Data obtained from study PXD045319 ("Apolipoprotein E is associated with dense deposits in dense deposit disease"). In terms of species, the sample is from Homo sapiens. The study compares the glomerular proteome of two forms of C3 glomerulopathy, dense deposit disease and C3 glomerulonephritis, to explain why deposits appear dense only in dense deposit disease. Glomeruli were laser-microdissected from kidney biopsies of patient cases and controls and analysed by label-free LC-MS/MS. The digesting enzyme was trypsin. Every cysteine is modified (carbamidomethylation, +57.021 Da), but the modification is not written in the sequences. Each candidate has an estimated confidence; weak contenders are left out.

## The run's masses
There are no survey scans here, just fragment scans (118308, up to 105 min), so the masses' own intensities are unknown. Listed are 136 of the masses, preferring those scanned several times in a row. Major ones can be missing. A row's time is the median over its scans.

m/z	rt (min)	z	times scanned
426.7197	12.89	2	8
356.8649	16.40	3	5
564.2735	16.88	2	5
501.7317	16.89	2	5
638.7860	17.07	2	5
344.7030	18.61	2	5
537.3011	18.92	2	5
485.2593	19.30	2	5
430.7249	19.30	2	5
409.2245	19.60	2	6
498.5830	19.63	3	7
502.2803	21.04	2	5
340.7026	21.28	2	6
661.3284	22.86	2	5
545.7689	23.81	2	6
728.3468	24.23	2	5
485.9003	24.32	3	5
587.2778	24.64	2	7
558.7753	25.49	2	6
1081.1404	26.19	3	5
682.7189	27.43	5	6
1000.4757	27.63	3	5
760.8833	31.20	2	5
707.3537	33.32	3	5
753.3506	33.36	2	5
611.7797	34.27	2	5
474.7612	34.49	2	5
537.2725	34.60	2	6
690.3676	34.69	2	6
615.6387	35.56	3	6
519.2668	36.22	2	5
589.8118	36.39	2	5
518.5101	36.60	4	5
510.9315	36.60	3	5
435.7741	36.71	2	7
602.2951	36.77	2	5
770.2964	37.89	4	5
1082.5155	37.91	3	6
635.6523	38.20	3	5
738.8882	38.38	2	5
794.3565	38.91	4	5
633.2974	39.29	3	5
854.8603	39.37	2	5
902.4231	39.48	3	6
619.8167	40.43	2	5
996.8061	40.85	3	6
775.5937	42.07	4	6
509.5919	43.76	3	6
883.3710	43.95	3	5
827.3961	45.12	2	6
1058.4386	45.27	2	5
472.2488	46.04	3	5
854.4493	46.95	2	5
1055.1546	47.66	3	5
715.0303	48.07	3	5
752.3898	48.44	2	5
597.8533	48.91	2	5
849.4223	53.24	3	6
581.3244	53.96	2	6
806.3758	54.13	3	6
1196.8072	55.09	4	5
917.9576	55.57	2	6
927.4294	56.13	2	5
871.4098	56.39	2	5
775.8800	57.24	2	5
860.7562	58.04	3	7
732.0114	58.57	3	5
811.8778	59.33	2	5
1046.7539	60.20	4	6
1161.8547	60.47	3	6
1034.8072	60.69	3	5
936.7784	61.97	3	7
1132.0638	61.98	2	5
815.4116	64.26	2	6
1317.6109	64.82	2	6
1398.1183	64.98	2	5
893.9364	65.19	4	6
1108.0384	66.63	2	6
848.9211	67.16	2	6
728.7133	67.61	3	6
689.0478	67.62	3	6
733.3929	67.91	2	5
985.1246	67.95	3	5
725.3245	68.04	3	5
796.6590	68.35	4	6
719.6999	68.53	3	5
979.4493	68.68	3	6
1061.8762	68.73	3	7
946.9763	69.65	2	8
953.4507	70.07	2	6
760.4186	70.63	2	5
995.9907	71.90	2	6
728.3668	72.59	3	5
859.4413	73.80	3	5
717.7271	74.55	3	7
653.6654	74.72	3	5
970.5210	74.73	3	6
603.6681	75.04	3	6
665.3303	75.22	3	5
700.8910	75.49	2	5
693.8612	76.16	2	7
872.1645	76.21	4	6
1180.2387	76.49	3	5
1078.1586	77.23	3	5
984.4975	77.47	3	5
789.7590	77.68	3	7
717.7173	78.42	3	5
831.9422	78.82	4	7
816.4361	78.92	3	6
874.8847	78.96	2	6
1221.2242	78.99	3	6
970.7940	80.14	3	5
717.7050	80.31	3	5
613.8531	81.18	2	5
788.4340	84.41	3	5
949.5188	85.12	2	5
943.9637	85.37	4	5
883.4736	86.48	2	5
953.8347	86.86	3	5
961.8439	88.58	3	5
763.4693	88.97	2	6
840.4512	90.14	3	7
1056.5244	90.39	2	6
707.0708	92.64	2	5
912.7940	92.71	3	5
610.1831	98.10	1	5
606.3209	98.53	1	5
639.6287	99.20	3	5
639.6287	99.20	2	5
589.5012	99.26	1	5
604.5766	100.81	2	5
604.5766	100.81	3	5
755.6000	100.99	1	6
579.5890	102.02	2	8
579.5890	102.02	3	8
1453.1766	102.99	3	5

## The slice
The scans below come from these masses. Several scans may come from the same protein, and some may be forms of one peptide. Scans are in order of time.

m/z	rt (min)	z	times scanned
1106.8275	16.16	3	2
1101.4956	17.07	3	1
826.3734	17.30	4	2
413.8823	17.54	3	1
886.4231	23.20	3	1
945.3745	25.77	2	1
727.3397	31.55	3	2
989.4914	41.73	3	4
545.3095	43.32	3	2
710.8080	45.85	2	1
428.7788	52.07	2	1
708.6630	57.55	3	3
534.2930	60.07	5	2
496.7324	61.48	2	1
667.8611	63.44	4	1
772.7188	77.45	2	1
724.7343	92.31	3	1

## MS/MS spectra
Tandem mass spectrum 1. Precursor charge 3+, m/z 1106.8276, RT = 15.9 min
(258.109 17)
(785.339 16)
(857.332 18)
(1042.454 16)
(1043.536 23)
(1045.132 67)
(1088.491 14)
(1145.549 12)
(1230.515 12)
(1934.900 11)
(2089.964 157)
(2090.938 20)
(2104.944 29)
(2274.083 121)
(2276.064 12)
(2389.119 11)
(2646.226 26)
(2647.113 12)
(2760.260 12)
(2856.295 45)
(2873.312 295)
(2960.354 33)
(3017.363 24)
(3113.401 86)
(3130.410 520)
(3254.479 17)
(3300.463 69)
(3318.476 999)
Marked peaks:
y20	1934.900
y24	2274.083
y25	2389.119
y28	2646.226
y30	2760.260
y31	2873.312
y32	2960.354
y33	3017.363
y34	3130.410
b14	1230.515
y31-NH3	2856.295
y34-NH3	3113.401
precursor	3318.476
internal P[+15.9949]GS	258.109
Putative IDs:
- GMP[+15.9949]GSP[+15.9949]GGP[+15.9949]GSDGKPGP[+15.9949]P[+15.9949]GSQGESGRP[+15.9949]GP[+15.9949]PGPSGPR, very low, 10%
- GM[+15.9949]PGSP[+15.9949]GGP[+15.9949]GSDGKPGPP[+15.9949]GSQGESGRP[+15.9949]GP[+15.9949]P[+15.9949]GPSGPR, very low, 10%
- GM[+15.9949]PGSP[+15.9949]GGP[+15.9949]GSDGKPGP[+15.9949]P[+15.9949]GSQGESGRP[+15.9949]GPP[+15.9949]GPSGPR, very low, 10%

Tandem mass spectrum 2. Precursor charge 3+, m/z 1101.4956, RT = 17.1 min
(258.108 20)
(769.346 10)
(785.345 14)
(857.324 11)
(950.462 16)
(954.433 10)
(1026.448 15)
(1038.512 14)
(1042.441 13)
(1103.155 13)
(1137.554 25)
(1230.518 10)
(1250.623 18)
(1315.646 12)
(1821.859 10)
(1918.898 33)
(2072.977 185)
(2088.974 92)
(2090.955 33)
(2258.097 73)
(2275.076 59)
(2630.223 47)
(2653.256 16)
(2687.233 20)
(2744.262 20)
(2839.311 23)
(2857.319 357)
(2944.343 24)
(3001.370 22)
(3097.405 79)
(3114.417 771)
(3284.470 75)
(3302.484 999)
Marked peaks:
y10	950.462
y13	1250.623
y19	1821.859
y20	1918.898
y22	2088.974
y24²⁺	1137.554
y28	2630.223
y29	2687.233
y30	2744.262
y31	2857.319
y32	2944.343
y33	3001.370
y34	3114.417
y31-H2O	2839.311
y34-NH3	3097.405
precursor	3302.484
internal P[+15.9949]GS	258.108
Putative IDs:
- GMP[+15.9949]GSP[+15.9949]GGPGSDGKP[+15.9949]GPP[+15.9949]GSQGESGRP[+15.9949]GP[+15.9949]PGPSGPR, very low, 15%
- GM[+15.9949]PGSP[+15.9949]GGPGSDGKP[+15.9949]GPP[+15.9949]GSQGESGRP[+15.9949]GPP[+15.9949]GPSGPR, very low, 15%

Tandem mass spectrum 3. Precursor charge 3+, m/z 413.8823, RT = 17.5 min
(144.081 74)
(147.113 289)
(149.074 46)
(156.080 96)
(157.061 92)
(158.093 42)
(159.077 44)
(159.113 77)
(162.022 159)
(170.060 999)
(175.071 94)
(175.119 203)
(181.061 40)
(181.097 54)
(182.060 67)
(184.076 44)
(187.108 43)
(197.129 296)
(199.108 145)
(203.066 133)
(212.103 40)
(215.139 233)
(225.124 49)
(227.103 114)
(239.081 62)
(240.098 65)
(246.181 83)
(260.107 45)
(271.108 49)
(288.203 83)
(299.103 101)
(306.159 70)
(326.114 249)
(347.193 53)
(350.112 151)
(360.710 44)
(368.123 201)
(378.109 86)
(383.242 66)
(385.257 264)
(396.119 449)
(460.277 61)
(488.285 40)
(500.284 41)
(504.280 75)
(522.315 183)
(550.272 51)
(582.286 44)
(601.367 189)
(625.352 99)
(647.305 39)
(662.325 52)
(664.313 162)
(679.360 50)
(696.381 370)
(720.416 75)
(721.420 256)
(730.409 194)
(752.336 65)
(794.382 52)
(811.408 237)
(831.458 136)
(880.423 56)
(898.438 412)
Marked peaks:
y1	147.113
y2	246.181
y3	383.242
y5	625.352
y6	696.381
y7	811.408
y8	898.438
y6-NH3	679.360
y7-NH3	794.382
y8-H2O	880.423
b2-H2O	225.124
a2	215.139
Putative IDs:
- ELVSDANQHVK, very high, 99%

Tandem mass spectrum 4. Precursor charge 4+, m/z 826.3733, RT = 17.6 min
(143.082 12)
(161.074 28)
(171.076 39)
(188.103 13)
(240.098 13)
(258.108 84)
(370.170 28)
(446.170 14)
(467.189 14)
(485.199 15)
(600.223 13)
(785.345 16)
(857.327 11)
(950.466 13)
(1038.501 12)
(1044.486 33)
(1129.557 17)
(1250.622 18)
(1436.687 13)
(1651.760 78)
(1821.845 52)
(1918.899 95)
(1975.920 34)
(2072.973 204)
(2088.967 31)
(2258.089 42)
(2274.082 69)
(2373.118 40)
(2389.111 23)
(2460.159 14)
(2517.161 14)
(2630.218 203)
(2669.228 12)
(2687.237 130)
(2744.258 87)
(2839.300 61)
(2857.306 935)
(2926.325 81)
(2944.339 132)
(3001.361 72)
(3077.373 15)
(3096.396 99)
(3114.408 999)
Marked peaks:
y10	950.466
y13	1250.622
y15	1436.687
y19	1821.845
y20	1918.899
y21	1975.920
y22	2072.973
y24	2258.089
y24²⁺	1129.557
y25	2373.118
y26	2460.159
y27	2517.161
y28	2630.218
y29	2687.237
y30	2744.258
y31	2857.306
y32	2944.339
y33	3001.361
y34	3114.408
b5	446.170
y29-H2O	2669.228
y31-H2O	2839.300
y32-H2O	2926.325
y34-H2O	3096.396
a2	161.074
internal P[+15.9949]G-CO	143.082
internal P[+15.9949]G	171.076
internal P[+15.9949]GS-H2O	240.098
internal P[+15.9949]GS	258.108
internal P[+15.9949]GSP[+15.9949]GG	485.199
Putative IDs:
- GMP[+15.9949]GSP[+15.9949]GGP[+15.9949]GSDGKPGPP[+15.9949]GSQGESGRP[+15.9949]GPP[+15.9949]GPSGPR, low, 55%

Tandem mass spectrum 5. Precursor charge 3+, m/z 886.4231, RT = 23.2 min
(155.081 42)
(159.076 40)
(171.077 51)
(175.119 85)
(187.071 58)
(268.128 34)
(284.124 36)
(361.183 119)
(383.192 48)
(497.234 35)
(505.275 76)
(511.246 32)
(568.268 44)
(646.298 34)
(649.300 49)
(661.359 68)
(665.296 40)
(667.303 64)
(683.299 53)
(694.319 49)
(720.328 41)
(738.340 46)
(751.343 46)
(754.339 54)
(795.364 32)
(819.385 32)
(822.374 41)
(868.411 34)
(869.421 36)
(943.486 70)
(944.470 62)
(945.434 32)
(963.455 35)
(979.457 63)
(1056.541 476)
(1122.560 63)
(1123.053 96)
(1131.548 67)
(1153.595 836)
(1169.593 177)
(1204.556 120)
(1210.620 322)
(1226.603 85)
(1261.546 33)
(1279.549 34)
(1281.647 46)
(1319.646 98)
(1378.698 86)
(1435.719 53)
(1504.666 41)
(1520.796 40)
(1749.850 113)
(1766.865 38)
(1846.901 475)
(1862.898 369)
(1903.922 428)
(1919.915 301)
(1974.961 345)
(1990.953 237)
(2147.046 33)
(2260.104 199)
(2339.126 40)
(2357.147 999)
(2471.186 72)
Marked peaks: none made
Putative IDs: no confident match

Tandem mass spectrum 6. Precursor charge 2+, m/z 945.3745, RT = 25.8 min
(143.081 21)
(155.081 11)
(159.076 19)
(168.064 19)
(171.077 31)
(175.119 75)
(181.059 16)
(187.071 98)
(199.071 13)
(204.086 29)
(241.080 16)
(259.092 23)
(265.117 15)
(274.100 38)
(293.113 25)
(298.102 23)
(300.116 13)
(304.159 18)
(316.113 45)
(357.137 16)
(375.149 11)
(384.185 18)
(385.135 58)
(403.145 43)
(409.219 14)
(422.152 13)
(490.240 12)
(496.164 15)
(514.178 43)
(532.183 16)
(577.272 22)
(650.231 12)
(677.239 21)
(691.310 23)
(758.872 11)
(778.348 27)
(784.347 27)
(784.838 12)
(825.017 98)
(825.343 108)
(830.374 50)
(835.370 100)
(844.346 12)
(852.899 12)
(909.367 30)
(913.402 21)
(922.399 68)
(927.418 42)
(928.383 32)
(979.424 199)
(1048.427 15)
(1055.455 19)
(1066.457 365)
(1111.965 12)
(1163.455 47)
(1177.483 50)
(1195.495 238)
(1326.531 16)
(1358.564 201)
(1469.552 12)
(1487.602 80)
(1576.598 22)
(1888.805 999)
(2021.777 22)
Marked peaks:
y1	175.119
y2	304.159
y3	490.240
y4	577.272
y5	691.310
y6	778.348
y7	835.370
y8	922.399
y9	979.424
y10	1066.457
y11	1195.495
y12	1358.564
y13	1487.602
b3	274.100
b4	403.145
b5	532.183
y10-H2O	1048.427
y11-H2O	1177.483
b2-H2O	199.071
b4-H2O	385.135
b5-H2O	514.178
b6-H2O	677.239
a4	375.149
internal GE-CO	159.076
internal GE	187.071
internal EE-H2O	241.080
internal EE	259.092
internal EY-CO	265.117
internal EY	293.113
internal GEE-H2O	298.102
internal GEE	316.113
internal EEY	422.152
Putative IDs:
- ESGEEYESGSGSNSWER, very high, 99%

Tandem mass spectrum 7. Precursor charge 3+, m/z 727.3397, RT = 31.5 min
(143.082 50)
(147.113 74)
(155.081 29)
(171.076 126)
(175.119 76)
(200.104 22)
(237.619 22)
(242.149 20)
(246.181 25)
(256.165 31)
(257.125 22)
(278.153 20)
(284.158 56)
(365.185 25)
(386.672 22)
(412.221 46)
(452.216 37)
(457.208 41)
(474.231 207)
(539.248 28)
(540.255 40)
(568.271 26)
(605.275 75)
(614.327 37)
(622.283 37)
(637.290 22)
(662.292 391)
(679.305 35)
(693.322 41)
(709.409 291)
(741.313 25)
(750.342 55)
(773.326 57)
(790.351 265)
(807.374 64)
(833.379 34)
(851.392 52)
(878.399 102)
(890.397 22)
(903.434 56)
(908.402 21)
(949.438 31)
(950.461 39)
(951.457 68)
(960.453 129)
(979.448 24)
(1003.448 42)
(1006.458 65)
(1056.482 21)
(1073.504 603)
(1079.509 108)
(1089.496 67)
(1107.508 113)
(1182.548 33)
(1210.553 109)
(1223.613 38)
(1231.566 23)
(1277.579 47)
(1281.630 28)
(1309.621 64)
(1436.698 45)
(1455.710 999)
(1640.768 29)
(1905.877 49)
Marked peaks:
y1	175.119
y4	474.231
y4²⁺	237.619
y5	605.275
y6	662.292
y7	790.351
y8	903.434
y9	960.453
y10	1073.504
y12	1231.566
y17	1640.768
b3	200.104
b4	257.125
b8	637.290
b9	750.342
b11	878.399
b12	949.438
b13	1006.458
b14	1107.508
b16	1277.579
y4-NH3	457.208
y7-NH3	773.326
y7-H2O²⁺	386.672
y10-NH3	1056.482
y20-H2O	1905.877
b14-H2O	1089.496
a14	1079.509
internal AA	143.082
internal GP	155.081
internal GP[+15.9949]	171.076
internal LQ	242.149
internal P[+15.9949]GL	284.158
internal P[+15.9949]GLQ	412.221
Putative IDs:
- GAAGP[+15.9949]P[+15.9949]GPP[+15.9949]GAAGTP[+15.9949]GLQGMP[+15.9949]GER, low, 60%
- GAAGPP[+15.9949]GP[+15.9949]P[+15.9949]GAAGTP[+15.9949]GLQGMP[+15.9949]GER, very low, 10%

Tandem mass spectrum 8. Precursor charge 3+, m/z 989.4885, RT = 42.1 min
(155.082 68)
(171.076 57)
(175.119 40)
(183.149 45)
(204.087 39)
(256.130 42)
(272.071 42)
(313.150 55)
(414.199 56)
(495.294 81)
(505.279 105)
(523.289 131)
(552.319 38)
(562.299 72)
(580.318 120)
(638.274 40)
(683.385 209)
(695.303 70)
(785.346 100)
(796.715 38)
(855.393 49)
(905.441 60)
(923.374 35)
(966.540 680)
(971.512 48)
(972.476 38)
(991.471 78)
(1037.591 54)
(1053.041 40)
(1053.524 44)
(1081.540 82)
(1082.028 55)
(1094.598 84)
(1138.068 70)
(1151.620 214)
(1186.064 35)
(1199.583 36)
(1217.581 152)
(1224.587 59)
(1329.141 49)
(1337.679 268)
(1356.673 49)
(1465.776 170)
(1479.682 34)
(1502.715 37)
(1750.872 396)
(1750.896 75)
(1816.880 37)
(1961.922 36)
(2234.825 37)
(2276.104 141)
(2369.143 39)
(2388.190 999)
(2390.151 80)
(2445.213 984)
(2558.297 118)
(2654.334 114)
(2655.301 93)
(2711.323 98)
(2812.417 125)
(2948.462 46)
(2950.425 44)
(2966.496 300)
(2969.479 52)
Marked peaks:
y1	175.119
y7	683.385
y10	966.540
y12	1094.598
y13	1151.620
y15	1337.679
y16	1465.776
y19	1750.872
y29	2654.334
y30	2711.323
y31	2812.417
b2	155.082
b3	256.130
b4	313.150
b6	523.289
b7	580.318
y26-H2O	2369.143
b6-H2O	505.279
b7-H2O	562.299
b14-NH3	1199.583
a6	495.294
a7	552.319
internal GP[+15.9949]	171.076
internal P[+15.9949]GDK	414.199
Putative IDs:
- GPTGPIGP[+15.9949]P[+15.9949]GPAGQP[+15.9949]GDKGEGGAP[+15.9949]GLP[+15.9949]GIAGPR, very low, 15%
- GPTGPIGPP[+15.9949]GP[+15.9949]AGQP[+15.9949]GDKGEGGAP[+15.9949]GLP[+15.9949]GIAGPR, very low, 15%

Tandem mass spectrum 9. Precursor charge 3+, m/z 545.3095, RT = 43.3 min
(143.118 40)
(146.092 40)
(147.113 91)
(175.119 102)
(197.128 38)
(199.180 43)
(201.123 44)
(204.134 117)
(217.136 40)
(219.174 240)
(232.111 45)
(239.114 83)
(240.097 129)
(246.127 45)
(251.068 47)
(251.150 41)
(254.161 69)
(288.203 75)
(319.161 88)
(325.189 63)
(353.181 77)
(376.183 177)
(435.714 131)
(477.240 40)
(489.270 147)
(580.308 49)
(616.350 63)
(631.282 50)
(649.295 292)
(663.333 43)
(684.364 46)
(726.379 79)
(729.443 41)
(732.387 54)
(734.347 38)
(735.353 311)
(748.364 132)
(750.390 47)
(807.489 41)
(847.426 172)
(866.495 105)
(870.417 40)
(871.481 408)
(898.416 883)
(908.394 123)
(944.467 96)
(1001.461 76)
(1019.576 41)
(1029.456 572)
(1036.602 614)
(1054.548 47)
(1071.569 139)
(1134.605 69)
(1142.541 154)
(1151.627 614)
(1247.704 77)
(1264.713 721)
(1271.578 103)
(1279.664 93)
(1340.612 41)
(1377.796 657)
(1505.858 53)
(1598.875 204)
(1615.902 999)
Marked peaks:
y1	175.119
y5	616.350
y6	729.443
y7	866.495
y9	1036.602
y10	1151.627
y11	1264.713
y12	1377.796
y13	1505.858
y2-H2O	254.161
y9-NH3	1019.576
y10-NH3	1134.605
b2-H2O	239.114
b2-NH3	240.097
b3-NH3	353.181
b5-H2O	580.308
Putative IDs:
- QQILDGLHLTSRPR, very high, 99%

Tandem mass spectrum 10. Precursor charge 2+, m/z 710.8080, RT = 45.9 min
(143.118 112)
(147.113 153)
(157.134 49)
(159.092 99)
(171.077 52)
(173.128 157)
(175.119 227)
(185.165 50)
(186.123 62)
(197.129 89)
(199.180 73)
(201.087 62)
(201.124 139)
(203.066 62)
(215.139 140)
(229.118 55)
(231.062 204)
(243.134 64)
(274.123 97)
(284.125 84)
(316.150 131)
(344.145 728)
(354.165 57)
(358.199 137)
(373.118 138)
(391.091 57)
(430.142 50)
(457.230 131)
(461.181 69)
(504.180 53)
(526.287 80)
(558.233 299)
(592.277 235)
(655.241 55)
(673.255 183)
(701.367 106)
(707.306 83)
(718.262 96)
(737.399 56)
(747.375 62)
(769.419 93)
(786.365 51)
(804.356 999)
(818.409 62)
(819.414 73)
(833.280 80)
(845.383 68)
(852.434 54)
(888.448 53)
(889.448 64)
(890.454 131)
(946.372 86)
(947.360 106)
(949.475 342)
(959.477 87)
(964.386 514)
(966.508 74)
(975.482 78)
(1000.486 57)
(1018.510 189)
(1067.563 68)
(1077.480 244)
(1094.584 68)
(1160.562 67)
Marked peaks:
y5	592.277
y6	707.306
y7	804.356
y8	964.386
y9	1077.480
b2	231.062
b3	344.145
b4	457.230
y2-H2O	229.118
y3-NH3	358.199
y8-H2O	946.372
y8-NH3	947.360
a2	203.066
a3	316.150
internal GK	186.123
internal LC	274.123
internal CPD	373.118
internal PDCG	430.142
internal DCGK	461.181
internal PDCGK	558.233
Putative IDs:
- DDILCPDCGKDI, very high, 99%

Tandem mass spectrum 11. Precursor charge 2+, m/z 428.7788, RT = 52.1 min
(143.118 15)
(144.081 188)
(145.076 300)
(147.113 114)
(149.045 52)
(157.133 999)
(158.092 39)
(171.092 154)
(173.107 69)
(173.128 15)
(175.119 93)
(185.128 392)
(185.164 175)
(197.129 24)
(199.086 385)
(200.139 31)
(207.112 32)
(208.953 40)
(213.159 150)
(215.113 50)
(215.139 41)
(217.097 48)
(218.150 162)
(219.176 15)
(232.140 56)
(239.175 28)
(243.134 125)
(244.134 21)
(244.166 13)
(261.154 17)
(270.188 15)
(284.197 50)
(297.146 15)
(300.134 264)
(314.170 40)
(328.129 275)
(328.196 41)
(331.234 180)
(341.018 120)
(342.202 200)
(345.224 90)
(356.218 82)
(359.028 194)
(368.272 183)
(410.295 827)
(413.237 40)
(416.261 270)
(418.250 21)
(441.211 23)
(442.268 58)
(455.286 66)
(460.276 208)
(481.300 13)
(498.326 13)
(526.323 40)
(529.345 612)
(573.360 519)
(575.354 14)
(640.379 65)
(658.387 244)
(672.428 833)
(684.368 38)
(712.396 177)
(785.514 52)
Marked peaks:
y1	147.113
y2	218.150
y3	331.234
y4	460.276
y5	573.360
y6	672.428
y7	785.514
b2	185.128
b3	284.197
b5	526.323
y2-H2O	200.139
y4-H2O	442.268
a2	157.133
a5	498.326
internal ELA	314.170
internal VLE	342.202
internal LEL	356.218
internal LVLE	455.286
Putative IDs:
- ALVLELAK, very high, 99%

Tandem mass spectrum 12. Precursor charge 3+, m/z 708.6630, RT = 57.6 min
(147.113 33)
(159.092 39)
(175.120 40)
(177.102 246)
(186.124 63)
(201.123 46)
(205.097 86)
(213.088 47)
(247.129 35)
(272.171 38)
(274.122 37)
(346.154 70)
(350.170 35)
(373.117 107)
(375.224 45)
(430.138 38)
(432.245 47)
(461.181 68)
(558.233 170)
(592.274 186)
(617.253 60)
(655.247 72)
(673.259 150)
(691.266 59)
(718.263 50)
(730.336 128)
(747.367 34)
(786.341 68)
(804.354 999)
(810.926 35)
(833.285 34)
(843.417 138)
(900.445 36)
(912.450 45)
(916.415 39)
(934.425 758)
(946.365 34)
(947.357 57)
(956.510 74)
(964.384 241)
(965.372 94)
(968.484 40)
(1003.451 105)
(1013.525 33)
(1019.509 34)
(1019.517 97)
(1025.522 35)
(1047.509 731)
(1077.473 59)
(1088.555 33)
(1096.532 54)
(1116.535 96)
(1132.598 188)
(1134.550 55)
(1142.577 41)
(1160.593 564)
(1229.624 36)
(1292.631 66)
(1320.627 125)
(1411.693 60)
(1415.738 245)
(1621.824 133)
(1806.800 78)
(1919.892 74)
Compared with scan 10, this peptide measures about 703.37 Da heavier. Shared peaks include that scan's y5, y7, y8 and y9. Shifted by that mass: that scan's b2 to 934.425 (b8 here), b3 to 1047.509 (b9 here), b4 to 1160.593 (b10 here).
Marked peaks:
y2	247.129
y3	375.224
y4	432.245
y5	592.274
y7	804.354
y8	964.384
y9	1077.473
y15	1806.800
y16	1919.892
b2	205.097
b8	934.425
b9	1047.509
b10	1160.593
b11	1320.627
y7-H2O	786.341
y8-NH3	947.357
b8-H2O	916.415
b10-H2O	1142.577
a2	177.102
a9	1019.517
a10	1132.598
a11	1292.631
internal GK	186.124
internal PD	213.088
internal LC	274.122
internal CGK	346.154
internal CPD	373.117
internal PDCG	430.138
internal DCGK	461.181
internal PDCGK	558.233
internal PDCGKD	673.259
Putative IDs:
- GFLTERDDILCPDCGKDI, very high, 99%

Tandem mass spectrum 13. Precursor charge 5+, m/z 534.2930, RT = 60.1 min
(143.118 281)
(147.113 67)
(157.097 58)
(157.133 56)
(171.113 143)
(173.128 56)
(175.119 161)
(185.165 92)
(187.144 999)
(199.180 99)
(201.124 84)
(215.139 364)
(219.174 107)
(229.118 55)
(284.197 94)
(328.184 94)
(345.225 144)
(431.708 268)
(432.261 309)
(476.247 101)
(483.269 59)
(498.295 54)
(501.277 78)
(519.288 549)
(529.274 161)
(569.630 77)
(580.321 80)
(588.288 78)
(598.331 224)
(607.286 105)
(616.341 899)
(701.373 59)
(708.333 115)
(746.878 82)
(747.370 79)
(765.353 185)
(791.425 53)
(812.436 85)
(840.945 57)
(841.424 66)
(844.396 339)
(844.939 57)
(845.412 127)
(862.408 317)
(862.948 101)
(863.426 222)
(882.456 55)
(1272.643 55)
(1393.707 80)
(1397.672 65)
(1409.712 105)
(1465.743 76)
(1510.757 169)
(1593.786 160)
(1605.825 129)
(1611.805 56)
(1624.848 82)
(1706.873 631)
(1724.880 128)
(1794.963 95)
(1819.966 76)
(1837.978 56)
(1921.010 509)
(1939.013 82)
Marked peaks:
y1	175.119
y3	345.225
y4	432.261
y5	519.288
y6	616.341
b2	215.139
b15	1724.880
b15²⁺	862.948
b16	1837.978
b17	1939.013
y5-H2O	501.277
y6-H2O	598.331
b14-H2O	1605.825
b15-H2O	1706.873
b16-H2O	1819.966
b17-H2O	1921.010
a2	187.144
internal LG-CO	143.118
internal LG	171.113
Putative IDs:
- TLLAEHHITNLGWHTLTLPSSGLR, high, 90%

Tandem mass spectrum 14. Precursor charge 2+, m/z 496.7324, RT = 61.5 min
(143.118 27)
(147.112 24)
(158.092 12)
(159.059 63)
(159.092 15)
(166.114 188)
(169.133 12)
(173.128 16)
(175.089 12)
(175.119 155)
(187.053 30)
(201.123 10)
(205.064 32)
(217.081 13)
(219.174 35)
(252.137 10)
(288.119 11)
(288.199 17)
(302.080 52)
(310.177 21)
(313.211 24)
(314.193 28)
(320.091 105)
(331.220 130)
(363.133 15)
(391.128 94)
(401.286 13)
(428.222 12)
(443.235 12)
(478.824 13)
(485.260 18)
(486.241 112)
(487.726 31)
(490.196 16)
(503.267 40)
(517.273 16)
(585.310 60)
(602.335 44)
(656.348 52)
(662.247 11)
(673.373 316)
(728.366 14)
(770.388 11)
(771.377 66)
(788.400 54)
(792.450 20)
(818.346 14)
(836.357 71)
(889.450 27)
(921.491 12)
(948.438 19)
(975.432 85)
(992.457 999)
Marked peaks:
y1	175.119
y2	331.220
b3	288.119
b6	662.247
b7	818.346
y1-NH3	158.092
y2-H2O	313.211
y2-NH3	314.193
precursor-H2O²⁺	487.726
precursor	992.457
Putative IDs:
- ASEQMDRR, high, 85%

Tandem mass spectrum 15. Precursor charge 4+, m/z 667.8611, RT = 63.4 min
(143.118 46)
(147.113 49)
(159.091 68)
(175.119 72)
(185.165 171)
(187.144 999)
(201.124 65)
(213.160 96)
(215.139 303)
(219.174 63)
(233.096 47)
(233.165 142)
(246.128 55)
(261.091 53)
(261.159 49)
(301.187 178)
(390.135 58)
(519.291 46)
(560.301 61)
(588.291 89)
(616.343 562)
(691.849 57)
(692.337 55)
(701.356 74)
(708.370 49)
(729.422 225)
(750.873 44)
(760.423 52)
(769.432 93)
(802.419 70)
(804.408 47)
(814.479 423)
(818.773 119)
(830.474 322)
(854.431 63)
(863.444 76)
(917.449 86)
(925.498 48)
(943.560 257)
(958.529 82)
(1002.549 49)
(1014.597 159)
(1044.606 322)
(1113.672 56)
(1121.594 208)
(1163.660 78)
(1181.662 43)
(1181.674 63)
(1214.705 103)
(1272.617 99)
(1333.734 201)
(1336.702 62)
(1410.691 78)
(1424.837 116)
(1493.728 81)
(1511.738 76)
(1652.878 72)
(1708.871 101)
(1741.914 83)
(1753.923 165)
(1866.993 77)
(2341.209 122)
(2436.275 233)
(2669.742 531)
Against scan 13, this peptide measures about 0.99 Da heavier. Shared peaks include scan 13's b2, y1, y5 and y6. Moved by the same mass, divided by the ion's charge: scan 13's b15²⁺ to 863.444.
Marked peaks:
y1	175.119
y5	519.291
y6	616.343
y7	729.422
y8	830.474
y9	943.560
y10	1044.606
y11	1181.662
y14²⁺	769.432
y15	1652.878
y16	1753.923
y17	1866.993
y18²⁺	1002.549
y21	2341.209
y22³⁺	818.773
b2	215.139
b7	802.419
b15²⁺	863.444
y11-H2O	1163.660
y14-H2O²⁺	760.423
y17-NH3²⁺	925.498
y22-H2O	2436.275
b14-NH3²⁺	804.408
b15-NH3	1708.871
b15-H2O²⁺	854.431
a2	187.144
imm(W)	159.091
Putative IDs:
- TLLAEHHITN[+0.9840]LGWHTLTLPSSGLR, very high, 98%

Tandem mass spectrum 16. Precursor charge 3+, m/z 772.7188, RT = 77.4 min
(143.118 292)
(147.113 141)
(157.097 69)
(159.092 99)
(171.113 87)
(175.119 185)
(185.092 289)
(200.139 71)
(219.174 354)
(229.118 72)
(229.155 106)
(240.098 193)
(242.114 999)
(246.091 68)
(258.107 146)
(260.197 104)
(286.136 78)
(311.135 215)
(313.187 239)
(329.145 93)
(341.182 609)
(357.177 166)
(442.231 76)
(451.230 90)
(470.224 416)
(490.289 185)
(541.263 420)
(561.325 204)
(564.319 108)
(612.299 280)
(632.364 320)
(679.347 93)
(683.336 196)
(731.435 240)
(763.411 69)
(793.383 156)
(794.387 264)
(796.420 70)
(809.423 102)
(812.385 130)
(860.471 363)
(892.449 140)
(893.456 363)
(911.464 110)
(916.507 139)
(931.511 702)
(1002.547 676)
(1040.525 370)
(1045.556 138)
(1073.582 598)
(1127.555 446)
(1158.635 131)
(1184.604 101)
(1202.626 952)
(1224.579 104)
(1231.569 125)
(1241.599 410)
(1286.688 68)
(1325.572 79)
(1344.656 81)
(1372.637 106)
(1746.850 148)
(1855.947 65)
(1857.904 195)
Marked peaks:
y1	147.113
y7	916.507
y8	1045.556
y9	1158.635
y10	1286.688
y13²⁺	809.423
y14	1746.850
b2	258.107
b3	329.145
b4	442.231
y15-NH3	1857.904
b2-H2O	240.098
b3-H2O	311.135
Putative IDs:
- EQALQEAMEQLEQ[+0.9840]LELERK, high, 85%

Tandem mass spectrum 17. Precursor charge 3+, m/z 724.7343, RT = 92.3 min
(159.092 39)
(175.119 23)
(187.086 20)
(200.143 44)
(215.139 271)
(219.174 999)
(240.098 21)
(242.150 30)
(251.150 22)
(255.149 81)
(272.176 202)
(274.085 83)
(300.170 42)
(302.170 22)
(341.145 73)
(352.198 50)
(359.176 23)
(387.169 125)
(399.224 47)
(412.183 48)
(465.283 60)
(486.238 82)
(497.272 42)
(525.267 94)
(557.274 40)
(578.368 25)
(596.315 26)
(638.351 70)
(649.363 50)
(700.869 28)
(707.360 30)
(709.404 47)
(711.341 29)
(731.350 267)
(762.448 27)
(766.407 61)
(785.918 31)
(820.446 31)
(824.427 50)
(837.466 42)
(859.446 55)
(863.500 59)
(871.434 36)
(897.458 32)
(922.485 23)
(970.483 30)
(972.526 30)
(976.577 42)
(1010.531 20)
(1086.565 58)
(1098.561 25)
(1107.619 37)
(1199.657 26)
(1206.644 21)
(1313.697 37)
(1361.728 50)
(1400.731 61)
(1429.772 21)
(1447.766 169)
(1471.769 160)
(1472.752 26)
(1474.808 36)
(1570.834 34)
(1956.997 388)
Marked peaks:
y2	215.139
y3	302.170
y4	399.224
y6	649.363
y7	762.448
y8	863.500
y9	976.577
y10	1107.619
b2	300.170
b7	711.341
b8	824.427
a2	272.176
imm(W)	159.092
Putative IDs:
- WLPAGDALLQMITIHLPSPV, very high, 99%

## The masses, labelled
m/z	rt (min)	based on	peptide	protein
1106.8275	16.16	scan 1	GMP[+15.9949]GSP[+15.9949]GGP[+15.9949]GSDGKPGP[+15.9949]P[+15.9949]GSQGESGRP[+15.9949]GP[+15.9949]PGPSGPR (only a guess)	COL3A1, if the peptide is right
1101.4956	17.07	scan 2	GMP[+15.9949]GSP[+15.9949]GGPGSDGKP[+15.9949]GPP[+15.9949]GSQGESGRP[+15.9949]GP[+15.9949]PGPSGPR (only a guess)	COL3A1, if the peptide is right
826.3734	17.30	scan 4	GMP[+15.9949]GSP[+15.9949]GGP[+15.9949]GSDGKPGPP[+15.9949]GSQGESGRP[+15.9949]GPP[+15.9949]GPSGPR (uncertain)	COL3A1, if the peptide is right
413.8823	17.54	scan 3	ELVSDANQHVK	PPP2R1A
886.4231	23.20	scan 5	unknown	-
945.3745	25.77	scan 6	ESGEEYESGSGSNSWER	FLG2, a contaminant
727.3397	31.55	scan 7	GAAGP[+15.9949]P[+15.9949]GPP[+15.9949]GAAGTP[+15.9949]GLQGMP[+15.9949]GER (uncertain)	COL3A1, if the peptide is right
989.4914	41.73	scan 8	GPTGPIGP[+15.9949]P[+15.9949]GPAGQP[+15.9949]GDKGEGGAP[+15.9949]GLP[+15.9949]GIAGPR (only a guess)	COL3A1, if the peptide is right
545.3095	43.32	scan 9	QQILDGLHLTSRPR	INHBE
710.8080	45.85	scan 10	DDILCPDCGKDI	FHL2
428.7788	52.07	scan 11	ALVLELAK	INHBE
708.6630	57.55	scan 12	GFLTERDDILCPDCGKDI	FHL2
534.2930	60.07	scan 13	TLLAEHHITNLGWHTLTLPSSGLR	INHBE
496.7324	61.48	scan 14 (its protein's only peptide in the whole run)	ASEQMDRR	TEX55 (rests on one peptide)
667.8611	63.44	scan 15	TLLAEHHITN[+0.9840]LGWHTLTLPSSGLR	INHBE
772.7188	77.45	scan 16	EQALQEAMEQLEQ[+0.9840]LELERK	SWAP70
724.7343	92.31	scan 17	WLPAGDALLQMITIHLPSPV	EEF2

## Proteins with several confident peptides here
- Scans 9, 11, 13 and 15: 3 peptides of Inhibin beta E chain (INHBE, P58166). These scans cover residues 41-62 and 156-179 of its 350 residues.
- Scans 10 and 12: 2 peptides of Four and a half LIM domains protein 2 (FHL2, Q14192). These scans cover residues 262-279 of its 279 residues.